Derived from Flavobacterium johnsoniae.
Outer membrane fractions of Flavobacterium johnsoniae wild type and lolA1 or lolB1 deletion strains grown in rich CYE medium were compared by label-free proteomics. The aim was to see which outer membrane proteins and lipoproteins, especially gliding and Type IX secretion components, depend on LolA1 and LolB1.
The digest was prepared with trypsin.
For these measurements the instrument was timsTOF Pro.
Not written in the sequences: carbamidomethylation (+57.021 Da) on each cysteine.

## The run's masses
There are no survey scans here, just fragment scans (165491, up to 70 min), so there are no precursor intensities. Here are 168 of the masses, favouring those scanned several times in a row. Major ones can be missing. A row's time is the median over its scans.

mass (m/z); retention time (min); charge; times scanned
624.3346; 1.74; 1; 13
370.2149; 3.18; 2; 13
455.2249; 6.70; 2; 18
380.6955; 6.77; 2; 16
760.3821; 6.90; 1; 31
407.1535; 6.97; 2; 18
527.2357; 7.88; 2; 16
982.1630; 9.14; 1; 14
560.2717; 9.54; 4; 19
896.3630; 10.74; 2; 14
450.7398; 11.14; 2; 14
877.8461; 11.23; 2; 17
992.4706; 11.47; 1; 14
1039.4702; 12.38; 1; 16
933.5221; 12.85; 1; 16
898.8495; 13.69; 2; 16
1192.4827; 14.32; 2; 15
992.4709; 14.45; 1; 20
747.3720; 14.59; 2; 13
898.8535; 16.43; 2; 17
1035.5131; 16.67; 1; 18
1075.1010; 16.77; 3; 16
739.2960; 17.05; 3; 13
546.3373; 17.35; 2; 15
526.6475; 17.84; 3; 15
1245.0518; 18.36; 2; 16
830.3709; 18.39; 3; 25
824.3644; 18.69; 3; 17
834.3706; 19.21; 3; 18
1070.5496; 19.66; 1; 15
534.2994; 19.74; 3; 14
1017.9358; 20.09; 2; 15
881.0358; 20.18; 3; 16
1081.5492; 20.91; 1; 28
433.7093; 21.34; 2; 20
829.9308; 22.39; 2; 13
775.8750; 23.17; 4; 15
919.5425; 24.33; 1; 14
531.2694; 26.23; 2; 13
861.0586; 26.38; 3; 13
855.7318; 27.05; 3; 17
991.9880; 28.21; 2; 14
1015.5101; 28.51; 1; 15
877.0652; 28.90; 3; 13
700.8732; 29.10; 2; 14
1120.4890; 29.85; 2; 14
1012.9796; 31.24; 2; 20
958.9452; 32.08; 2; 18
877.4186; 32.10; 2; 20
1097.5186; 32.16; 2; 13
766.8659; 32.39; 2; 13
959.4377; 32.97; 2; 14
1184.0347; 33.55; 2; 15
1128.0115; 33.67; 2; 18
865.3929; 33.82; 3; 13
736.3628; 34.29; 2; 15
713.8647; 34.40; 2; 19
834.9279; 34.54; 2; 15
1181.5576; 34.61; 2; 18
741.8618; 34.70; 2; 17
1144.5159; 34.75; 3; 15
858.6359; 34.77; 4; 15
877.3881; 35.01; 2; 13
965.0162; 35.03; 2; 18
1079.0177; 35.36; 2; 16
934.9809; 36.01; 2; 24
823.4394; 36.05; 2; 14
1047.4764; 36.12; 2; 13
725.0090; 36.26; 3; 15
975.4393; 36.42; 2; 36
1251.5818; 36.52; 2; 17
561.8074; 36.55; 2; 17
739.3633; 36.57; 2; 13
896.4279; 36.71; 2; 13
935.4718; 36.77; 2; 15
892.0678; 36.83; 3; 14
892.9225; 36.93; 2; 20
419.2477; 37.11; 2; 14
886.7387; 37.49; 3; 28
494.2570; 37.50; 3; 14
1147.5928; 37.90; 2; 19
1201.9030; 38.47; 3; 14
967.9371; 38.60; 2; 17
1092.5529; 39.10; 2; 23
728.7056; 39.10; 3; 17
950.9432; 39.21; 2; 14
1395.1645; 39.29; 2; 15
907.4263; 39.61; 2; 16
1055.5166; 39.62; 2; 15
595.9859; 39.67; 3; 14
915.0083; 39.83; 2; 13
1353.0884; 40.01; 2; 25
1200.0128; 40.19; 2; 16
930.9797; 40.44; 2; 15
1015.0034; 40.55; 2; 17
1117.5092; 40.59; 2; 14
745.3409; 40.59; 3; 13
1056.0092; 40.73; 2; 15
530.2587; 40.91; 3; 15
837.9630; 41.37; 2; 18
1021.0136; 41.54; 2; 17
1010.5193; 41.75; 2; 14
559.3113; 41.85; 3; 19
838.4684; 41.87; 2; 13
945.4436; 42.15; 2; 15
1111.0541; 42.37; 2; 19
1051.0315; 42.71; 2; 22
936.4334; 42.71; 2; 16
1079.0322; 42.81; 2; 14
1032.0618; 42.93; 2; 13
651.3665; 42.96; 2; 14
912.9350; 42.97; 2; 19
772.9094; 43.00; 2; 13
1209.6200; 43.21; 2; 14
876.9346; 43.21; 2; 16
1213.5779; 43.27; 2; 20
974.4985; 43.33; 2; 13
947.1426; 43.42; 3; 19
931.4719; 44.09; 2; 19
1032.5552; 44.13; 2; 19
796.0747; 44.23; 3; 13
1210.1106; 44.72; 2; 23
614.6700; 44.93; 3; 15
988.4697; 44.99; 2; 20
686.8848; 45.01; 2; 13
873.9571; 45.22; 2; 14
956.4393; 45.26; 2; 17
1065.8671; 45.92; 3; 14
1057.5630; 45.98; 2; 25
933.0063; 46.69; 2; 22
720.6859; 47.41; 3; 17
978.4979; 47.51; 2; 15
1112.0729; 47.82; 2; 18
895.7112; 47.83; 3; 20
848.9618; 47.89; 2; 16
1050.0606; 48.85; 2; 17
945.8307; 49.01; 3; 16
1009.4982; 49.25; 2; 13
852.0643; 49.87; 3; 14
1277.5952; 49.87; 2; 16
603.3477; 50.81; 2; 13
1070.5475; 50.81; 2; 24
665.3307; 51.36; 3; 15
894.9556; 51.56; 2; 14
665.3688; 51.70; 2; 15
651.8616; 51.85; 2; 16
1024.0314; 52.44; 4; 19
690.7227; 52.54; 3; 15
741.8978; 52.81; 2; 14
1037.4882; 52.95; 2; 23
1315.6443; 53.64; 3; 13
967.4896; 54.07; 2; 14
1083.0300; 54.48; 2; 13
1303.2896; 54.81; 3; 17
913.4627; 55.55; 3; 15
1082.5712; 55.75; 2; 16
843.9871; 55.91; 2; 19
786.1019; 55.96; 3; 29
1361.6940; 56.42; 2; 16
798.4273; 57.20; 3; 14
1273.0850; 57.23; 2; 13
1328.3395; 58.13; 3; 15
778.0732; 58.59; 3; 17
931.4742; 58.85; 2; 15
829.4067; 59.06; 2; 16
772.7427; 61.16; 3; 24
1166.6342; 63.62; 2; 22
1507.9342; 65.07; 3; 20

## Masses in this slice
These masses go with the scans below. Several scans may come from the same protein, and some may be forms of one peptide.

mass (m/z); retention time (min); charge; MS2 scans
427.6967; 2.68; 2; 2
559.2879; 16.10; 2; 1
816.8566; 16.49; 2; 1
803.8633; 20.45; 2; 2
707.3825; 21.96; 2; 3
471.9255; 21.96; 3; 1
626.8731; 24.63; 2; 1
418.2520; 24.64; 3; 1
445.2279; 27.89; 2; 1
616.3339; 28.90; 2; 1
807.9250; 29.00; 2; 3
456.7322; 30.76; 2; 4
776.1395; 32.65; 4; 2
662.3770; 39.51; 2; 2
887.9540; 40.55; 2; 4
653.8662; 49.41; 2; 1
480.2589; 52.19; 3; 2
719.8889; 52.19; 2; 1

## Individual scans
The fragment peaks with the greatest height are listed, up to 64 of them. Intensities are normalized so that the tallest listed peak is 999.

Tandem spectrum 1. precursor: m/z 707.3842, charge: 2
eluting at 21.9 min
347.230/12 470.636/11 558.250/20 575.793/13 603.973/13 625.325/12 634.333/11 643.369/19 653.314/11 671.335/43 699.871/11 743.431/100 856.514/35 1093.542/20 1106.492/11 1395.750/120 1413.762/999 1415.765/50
Candidate sequences:
1) EGENKIPAEVTVK, 90%
What each peak is:
347.23: y3+
558.25: b5+
575.79: b11-H2O++
625.33: b12-H2O++
634.33: b12++
671.34: b6+
743.43: y7+
856.51: y8+
1413.76: p+

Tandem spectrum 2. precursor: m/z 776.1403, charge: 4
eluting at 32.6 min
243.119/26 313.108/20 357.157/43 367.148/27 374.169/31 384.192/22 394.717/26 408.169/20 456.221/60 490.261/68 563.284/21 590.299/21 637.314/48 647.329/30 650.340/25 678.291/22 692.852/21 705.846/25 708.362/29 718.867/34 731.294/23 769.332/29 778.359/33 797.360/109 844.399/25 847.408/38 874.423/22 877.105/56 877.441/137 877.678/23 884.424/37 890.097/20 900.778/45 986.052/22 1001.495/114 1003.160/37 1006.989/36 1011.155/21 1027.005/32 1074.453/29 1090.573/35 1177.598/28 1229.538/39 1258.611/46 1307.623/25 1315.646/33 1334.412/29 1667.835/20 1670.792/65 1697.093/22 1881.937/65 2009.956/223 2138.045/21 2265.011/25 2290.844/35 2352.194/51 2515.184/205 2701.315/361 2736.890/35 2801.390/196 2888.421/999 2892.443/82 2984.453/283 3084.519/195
Candidate sequences:
1) VNSTAIYNTKPIEPYKEENICFTQNK, 99%
What each peak is:
374.17: int(NSTA)
384.19: b4-H2O+
490.26: y4+
650.34: b17+++
705.85: y11++
778.36: y12-H2O++
797.36: y6+
877.11: y21+++
877.44: y21+++ iso1
900.78: y22+++
1001.50: y25+++
1258.61: y20++
1670.79: y13+
2009.96: y16+
2138.05: y17+
2801.39: y23+
2888.42: y24+
2984.45: y25-H2O+

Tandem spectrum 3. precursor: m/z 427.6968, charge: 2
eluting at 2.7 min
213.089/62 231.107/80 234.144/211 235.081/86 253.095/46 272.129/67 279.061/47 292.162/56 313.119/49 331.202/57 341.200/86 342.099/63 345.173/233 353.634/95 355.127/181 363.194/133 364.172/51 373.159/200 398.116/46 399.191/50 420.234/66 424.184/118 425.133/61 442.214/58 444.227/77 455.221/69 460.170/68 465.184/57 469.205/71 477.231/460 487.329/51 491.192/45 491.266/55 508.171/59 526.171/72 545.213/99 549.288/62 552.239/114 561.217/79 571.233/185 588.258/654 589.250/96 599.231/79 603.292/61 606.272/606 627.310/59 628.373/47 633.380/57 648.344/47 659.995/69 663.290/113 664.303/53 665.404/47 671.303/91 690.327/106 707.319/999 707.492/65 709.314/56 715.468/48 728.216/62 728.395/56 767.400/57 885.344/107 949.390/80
Candidate sequences:
1) FTENESK, 99%
What each peak is:
234.14: y2+
345.17: y3-H2O+
460.17: int(ENES)
477.23: y4+
588.26: y5-H2O+
589.25: y5-NH3+
606.27: y5+
707.32: y6+

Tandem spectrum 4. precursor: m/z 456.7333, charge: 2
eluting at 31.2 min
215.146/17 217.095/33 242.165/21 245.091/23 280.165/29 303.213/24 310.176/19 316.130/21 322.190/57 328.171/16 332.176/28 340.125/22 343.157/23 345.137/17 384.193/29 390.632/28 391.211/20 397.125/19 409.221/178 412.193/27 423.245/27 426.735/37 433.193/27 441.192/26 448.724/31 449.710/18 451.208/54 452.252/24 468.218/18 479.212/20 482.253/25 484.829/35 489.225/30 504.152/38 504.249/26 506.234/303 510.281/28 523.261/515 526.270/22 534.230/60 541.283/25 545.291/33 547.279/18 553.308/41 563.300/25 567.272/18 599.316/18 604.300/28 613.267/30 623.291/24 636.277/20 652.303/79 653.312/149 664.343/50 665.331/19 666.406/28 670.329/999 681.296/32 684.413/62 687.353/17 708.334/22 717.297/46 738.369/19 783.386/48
Candidate sequences:
1) EIFNSFR, 95%
What each peak is:
322.19: y2+
391.21: y3-H2O+
409.22: y3+
504.25: b4+
506.23: y4-NH3+
523.26: y4+
653.31: y5-NH3+
670.33: y5+

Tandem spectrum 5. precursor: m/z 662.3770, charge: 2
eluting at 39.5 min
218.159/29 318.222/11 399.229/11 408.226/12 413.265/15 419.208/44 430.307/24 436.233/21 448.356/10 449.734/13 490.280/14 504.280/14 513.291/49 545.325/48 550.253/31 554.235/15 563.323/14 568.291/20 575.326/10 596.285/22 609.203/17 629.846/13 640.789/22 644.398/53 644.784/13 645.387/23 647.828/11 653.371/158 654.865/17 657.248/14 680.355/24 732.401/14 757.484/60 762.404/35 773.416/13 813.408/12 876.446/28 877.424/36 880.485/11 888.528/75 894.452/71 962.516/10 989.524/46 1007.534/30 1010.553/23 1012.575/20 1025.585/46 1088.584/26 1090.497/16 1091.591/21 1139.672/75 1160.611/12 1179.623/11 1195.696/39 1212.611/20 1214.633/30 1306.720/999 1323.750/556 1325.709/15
Candidate sequences:
1) QGIHMLVDIVAK, 99%
What each peak is:
419.21: b4-NH3+
430.31: y4+
436.23: b4+
504.28: b9++
513.29: y9++
545.33: y5+
550.25: b5-NH3+
644.40: y6+
653.37: p-H2O++
680.36: b6+
757.48: y7+
762.40: b7-NH3+
876.45: b8-H2O+
877.42: b8-NH3+
888.53: y8+
894.45: b8+
989.52: b9-H2O+
1007.53: b9+
1025.59: y9+
1088.58: b10-H2O+
1160.61: b11-NH3+
1195.70: y11+
1323.75: p+

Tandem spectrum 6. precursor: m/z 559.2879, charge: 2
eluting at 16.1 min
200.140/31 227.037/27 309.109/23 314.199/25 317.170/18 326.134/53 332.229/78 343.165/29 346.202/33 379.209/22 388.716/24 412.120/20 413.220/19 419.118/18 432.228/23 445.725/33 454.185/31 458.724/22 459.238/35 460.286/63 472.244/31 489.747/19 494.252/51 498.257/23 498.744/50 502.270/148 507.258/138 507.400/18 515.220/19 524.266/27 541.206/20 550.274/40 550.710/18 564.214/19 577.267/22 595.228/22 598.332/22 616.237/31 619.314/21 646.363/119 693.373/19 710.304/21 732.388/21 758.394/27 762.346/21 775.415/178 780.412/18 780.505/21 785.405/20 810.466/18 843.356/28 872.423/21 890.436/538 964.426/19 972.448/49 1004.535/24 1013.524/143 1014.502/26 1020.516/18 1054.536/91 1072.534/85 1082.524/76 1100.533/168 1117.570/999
Candidate sequences:
1) NLDEWQGKK, 99%
What each peak is:
200.14: a2+
326.13: b3-NH3+
332.23: y3+
343.17: b3+
379.21: y6-H2O++
445.73: y7++
454.19: b4-H2O+
460.29: y4+
502.27: y8++
550.27: p-H2O++
646.36: y5+
758.39: y6-NH3+
775.42: y6+
843.36: b7+
872.42: y7-H2O+
890.44: y7+
1117.57: p+

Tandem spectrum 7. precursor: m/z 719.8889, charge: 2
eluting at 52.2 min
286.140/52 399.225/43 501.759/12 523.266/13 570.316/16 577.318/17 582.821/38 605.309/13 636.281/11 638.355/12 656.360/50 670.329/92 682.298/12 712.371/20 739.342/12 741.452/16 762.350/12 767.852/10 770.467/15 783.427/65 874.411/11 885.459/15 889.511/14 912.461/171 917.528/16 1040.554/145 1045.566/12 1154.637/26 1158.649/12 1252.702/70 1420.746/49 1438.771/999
Candidate sequences:
1) ADVLKEIFNSFR, 99%
What each peak is:
286.14: b3+
399.23: b4+
523.27: y4+
577.32: y9++
638.36: b6-H2O+
656.36: b6+
670.33: y5+
783.43: y6+
912.46: y7+
1040.55: y8+
1252.70: y10+
1438.77: p+

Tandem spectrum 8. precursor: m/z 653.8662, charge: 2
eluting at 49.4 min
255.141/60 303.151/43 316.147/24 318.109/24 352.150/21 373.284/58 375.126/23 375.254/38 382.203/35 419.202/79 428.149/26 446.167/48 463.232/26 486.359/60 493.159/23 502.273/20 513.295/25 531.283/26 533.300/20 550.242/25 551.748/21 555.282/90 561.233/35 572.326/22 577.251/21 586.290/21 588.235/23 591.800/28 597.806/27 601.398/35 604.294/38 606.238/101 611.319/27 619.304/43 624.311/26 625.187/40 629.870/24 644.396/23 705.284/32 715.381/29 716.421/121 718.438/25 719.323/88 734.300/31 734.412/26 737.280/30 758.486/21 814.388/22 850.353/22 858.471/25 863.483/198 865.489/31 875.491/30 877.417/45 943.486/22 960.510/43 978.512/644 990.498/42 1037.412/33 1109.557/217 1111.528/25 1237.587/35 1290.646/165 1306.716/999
Candidate sequences:
1) Q[Ammonia-loss]GIHMLVDIVAK, 25%
2) other, 75%
What each peak is:
419.20: b4+
513.30: y9++
550.24: b5+
644.40: y6+
877.42: b8+
990.50: b9+
1306.72: p+

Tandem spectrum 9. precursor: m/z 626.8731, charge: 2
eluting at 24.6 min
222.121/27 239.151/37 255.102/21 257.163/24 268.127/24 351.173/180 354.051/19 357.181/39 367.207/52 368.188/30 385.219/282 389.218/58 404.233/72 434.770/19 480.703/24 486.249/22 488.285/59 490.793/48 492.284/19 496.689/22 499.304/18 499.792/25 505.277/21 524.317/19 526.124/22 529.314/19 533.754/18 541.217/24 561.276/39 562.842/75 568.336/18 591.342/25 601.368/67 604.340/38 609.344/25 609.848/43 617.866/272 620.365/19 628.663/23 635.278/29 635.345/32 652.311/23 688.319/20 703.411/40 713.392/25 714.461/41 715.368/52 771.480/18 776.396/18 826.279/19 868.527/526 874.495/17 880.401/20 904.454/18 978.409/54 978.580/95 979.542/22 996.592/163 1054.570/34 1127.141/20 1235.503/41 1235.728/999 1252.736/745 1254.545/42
Candidate sequences:
1) QKQPGLIVVDR, 99%
What each peak is:
239.15: b2-H2O+
257.16: b2+
367.21: b3-H2O+
368.19: b3-NH3+
385.22: b3+
389.22: y3+
434.77: y8++
488.29: y4+
562.84: y10++
601.37: y5+
617.87: p-H2O++
635.35: b6-NH3+
714.46: y6+
771.48: y7+
868.53: y8+
978.58: y9-H2O+
996.59: y9+

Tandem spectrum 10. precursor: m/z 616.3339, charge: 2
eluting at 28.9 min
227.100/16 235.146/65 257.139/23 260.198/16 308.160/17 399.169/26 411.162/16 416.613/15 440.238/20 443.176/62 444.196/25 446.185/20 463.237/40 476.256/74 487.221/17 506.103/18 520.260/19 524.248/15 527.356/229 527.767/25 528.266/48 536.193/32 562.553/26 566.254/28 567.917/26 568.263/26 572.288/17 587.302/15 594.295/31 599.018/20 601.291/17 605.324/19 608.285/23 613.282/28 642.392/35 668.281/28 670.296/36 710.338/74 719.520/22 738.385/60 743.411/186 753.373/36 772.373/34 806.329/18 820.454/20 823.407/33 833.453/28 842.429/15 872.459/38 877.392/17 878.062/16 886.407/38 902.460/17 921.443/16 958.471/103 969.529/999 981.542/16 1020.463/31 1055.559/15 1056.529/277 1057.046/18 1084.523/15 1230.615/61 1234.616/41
Candidate sequences:
1) YVPETDPAVLK, 98%
What each peak is:
235.15: a2+
260.20: y2+
443.18: int(PETD)
476.26: y9-H2O++
527.36: y5+
642.39: y6+
969.53: y9+

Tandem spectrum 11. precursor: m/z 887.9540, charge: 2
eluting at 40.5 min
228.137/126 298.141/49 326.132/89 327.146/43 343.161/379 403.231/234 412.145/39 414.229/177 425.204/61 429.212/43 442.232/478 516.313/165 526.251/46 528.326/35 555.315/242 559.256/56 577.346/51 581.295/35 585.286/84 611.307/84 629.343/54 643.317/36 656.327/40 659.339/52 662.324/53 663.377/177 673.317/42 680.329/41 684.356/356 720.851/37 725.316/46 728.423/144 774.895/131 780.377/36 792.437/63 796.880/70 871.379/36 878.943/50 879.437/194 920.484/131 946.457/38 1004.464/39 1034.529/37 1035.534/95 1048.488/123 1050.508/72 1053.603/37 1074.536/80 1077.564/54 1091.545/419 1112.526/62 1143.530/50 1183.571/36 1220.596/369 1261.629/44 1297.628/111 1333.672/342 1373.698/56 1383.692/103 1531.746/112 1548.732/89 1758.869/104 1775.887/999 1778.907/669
Candidate sequences: not identified

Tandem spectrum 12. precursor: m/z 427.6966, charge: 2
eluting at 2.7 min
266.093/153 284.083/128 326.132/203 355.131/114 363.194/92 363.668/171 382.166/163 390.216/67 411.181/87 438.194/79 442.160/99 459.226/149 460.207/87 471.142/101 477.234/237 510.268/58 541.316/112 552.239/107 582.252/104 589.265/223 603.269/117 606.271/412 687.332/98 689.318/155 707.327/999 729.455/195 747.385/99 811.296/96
Same precursor as scan 3 and at about the same time. Shared peaks include scan 3's y4+, y5+ and y6+.
Candidate sequences:
1) FTENESK, 98%
What each peak is:
363.19: y3+
459.23: y4-H2O+
460.21: y4-NH3+
477.23: y4+
606.27: y5+
689.32: y6-H2O+
707.33: y6+

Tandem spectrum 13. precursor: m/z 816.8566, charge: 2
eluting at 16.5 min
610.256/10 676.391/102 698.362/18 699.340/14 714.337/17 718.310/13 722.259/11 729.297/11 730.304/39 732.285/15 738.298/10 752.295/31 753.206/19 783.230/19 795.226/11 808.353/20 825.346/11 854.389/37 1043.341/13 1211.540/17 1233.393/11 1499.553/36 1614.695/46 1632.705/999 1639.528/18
Candidate sequences:
1) ENYDEKFTENESK, 60%
2) other, 40%
What each peak is:
808.35: p-NH3++
854.39: y7+
1632.71: p+

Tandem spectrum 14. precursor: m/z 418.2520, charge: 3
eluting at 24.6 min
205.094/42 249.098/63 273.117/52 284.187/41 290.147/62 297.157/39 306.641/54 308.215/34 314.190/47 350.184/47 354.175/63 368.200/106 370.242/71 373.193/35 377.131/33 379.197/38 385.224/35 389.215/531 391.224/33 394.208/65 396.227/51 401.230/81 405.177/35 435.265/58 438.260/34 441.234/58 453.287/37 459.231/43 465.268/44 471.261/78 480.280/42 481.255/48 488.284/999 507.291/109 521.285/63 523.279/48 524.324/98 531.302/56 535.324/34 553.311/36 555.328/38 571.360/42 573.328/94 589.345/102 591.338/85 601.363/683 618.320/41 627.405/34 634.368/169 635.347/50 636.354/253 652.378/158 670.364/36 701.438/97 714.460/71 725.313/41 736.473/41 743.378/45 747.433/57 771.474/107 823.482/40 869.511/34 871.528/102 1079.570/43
The same neutral mass as scan 9, in a different charge state and at about the same time. Shared peaks include that scan's b3+, y3+, y4+, y5+, y6+ and y7+.
Candidate sequences:
1) QKQPGLIVVDR, 99%
What each peak is:
273.12: y2-NH3+
290.15: y2+
385.22: b3+
389.22: y3+
396.23: int(QPGL)
471.26: y4-NH3+
488.28: y4+
521.29: b5-H2O+
531.30: b10-NH3++
601.36: y5+
634.37: b6-H2O+
635.35: b6-NH3+
652.38: b6+
714.46: y6+
771.47: y7+

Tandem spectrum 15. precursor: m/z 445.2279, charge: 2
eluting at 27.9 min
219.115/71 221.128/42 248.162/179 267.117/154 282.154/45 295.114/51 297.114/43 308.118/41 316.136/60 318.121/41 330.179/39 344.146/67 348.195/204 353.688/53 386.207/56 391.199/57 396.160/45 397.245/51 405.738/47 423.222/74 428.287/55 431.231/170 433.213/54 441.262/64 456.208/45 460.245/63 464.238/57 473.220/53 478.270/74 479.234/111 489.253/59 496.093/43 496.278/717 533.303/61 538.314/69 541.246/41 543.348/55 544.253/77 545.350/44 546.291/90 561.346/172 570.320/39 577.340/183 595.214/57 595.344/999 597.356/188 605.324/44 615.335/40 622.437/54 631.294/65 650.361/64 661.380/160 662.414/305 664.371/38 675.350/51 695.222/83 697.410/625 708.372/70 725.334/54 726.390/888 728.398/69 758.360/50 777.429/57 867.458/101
Candidate sequences:
1) YMVFTTK, 99%
What each peak is:
248.16: y2+
267.12: a2+
295.11: b2+
348.20: int(VFT)
478.27: y4-H2O+
479.23: int(MVFT)
496.28: y4+
541.25: b4+
577.34: y5-H2O+
595.34: y5+
708.37: y6-H2O+
725.33: b6-H2O+
726.39: y6+

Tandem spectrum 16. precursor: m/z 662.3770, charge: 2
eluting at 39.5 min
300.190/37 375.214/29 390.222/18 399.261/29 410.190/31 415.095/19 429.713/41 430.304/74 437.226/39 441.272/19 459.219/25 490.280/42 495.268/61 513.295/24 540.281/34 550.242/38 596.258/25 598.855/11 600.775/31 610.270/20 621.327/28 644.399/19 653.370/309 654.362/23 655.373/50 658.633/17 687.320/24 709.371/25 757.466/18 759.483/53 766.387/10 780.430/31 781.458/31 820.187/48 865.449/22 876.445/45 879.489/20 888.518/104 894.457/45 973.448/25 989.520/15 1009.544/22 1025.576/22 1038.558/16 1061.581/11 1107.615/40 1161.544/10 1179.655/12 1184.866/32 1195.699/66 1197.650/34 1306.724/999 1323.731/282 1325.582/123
Same precursor as scan 5 and at about the same time. Recurring here: scan 5's b8+, y4+, y6+, y8+, y9+, y9++ and y11+.
Candidate sequences:
1) QGIHMLVDIVAK, 99%
What each peak is:
300.19: y3-NH3+
390.22: b7++
430.30: y4+
441.27: int(LVDI)
495.27: b9-H2O++
513.30: y9++
550.24: b5-NH3+
644.40: y6+
653.37: p-H2O++
876.45: b8-H2O+
888.52: y8+
894.46: b8+
989.52: b9-H2O+
1025.58: y9+
1195.70: y11+

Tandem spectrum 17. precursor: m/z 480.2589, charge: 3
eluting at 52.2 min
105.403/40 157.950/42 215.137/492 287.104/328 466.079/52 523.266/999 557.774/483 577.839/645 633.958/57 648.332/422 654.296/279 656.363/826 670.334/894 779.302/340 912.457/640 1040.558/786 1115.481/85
The same neutral mass as scan 7, in a different charge state and at about the same time. Recurring here: scan 7's b6+, y4+, y5+, y7+ and y8+.
Candidate sequences:
1) ADVLKEIFNSFR, 90%
What each peak is:
523.27: y4+
656.36: b6+
670.33: y5+
912.46: y7+
1040.56: y8+

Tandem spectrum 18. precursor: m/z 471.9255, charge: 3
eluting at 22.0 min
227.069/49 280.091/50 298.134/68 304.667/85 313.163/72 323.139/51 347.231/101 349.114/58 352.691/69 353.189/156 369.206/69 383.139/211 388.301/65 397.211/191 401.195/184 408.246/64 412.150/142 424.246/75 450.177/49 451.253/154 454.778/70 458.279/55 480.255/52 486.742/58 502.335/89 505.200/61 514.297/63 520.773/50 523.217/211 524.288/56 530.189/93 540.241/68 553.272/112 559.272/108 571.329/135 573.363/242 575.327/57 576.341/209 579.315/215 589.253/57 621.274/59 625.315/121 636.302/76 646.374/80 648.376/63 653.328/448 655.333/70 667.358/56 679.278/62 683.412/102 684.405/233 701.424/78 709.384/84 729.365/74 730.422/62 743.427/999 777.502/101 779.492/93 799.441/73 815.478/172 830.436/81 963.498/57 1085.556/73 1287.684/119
Candidate sequences:
1) EGENKIPAEVTVK, 90%
What each peak is:
347.23: y3+
397.21: int(PAEV)
412.15: b4-H2O+
540.24: b5-H2O+
625.32: b12-H2O++
646.37: y6+
653.33: b6-H2O+
743.43: y7+

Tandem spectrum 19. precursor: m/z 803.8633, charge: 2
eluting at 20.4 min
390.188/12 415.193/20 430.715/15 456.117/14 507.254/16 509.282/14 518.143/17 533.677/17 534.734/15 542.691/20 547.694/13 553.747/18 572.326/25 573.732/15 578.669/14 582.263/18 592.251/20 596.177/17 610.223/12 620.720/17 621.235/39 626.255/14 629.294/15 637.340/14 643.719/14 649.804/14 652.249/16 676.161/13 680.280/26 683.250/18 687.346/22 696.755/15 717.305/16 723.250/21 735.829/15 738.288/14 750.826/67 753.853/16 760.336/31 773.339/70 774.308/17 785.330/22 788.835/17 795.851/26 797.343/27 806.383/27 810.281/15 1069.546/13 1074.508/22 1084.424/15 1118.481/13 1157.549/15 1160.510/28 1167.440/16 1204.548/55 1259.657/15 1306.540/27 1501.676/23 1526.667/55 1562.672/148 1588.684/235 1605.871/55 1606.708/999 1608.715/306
Candidate sequences: none found

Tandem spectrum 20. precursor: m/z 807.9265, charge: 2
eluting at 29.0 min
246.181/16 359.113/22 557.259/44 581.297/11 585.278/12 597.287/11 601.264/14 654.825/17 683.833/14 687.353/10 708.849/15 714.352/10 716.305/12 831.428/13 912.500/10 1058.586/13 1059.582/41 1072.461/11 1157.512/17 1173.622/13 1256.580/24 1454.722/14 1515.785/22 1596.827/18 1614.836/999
Candidate sequences:
1) VVDQDPKMDELVVK, 90%
What each peak is:
246.18: y2+
557.26: b5+
708.85: y12++
1058.59: y9+
1157.51: b10+
1173.62: y10+
1515.79: y13+
1614.84: p+

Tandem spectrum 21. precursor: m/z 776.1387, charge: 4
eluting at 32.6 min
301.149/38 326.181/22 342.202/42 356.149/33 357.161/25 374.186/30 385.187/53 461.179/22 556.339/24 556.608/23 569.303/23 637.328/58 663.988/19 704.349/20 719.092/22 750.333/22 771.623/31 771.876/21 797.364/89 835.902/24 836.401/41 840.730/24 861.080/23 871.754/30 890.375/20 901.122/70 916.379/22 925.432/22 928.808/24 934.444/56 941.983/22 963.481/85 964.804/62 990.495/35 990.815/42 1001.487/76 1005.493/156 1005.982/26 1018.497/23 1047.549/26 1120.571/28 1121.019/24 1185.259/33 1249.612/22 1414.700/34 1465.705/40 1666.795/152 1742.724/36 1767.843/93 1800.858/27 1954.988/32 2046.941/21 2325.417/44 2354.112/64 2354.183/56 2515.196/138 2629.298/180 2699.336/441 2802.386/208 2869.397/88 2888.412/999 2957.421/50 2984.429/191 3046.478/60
Same precursor as scan 2 and at about the same time. Recurring here: scan 2's y6+, y24+ and y25+++.
Candidate sequences:
1) VNSTAIYNTKPIEPYKEENICFTQNK, 90%
What each peak is:
301.15: b3+
569.30: b6-NH3+
637.33: y5+
771.62: p-H2O++++
771.88: p-NH3++++
797.36: y6+
835.90: y13++
836.40: y13++ iso1
963.48: y24+++
1001.49: y25+++
1005.49: y16++
1249.61: y20-H2O++
1414.70: b13-NH3+
2629.30: y21+
2888.41: y24+
2984.43: y25-H2O+

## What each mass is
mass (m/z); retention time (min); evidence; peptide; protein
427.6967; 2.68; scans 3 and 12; FTENESK; alpha-L-fucosidase (A5FIA5)
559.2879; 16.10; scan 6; NLDEWQGKK; alpha-L-fucosidase (A5FIA5)
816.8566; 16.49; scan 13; ENYDEKFTENESK (uncertain); alpha-L-fucosidase (A5FIA5), if the peptide is right
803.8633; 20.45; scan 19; unassigned; -
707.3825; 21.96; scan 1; EGENKIPAEVTVK; alpha-L-fucosidase (A5FIA5)
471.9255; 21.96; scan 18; EGENKIPAEVTVK; alpha-L-fucosidase (A5FIA5)
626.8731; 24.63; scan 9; QKQPGLIVVDR; alpha-L-fucosidase (A5FIA5)
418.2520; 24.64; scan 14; QKQPGLIVVDR; alpha-L-fucosidase (A5FIA5)
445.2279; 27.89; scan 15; YMVFTTK; alpha-L-fucosidase (A5FIA5)
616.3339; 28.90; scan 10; YVPETDPAVLK; alpha-L-fucosidase (A5FIA5)
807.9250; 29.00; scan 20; VVDQDPKMDELVVK; alpha-L-fucosidase (A5FIA5)
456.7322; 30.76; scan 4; EIFNSFR; alpha-L-fucosidase (A5FIA5)
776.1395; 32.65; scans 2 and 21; VNSTAIYNTKPIEPYKEENICFTQNK; alpha-L-fucosidase (A5FIA5)
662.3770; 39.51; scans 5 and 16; QGIHMLVDIVAK; alpha-L-fucosidase (A5FIA5)
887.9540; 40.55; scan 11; unassigned; -
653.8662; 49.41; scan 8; Q[Ammonia-loss]GIHMLVDIVAK (only a guess); alpha-L-fucosidase (A5FIA5), if the peptide is right
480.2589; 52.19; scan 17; ADVLKEIFNSFR; alpha-L-fucosidase (A5FIA5)
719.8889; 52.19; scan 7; ADVLKEIFNSFR; alpha-L-fucosidase (A5FIA5)

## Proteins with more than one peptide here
- Scans 1, 2, 3, 4, 5, 6, 7, 9, 10, 12, 14, 15, 16, 17, 18, 20 and 21: 11 peptides of alpha-L-fucosidase (Fjoh_2040, A5FIA5). These scans cover residues 27-46, 121-127, 157-168, 258-264, 272-285, 288-298, 346-357, 390-415 and 427-439 of its 494 residues. Scans 8 and 13 may belong here too.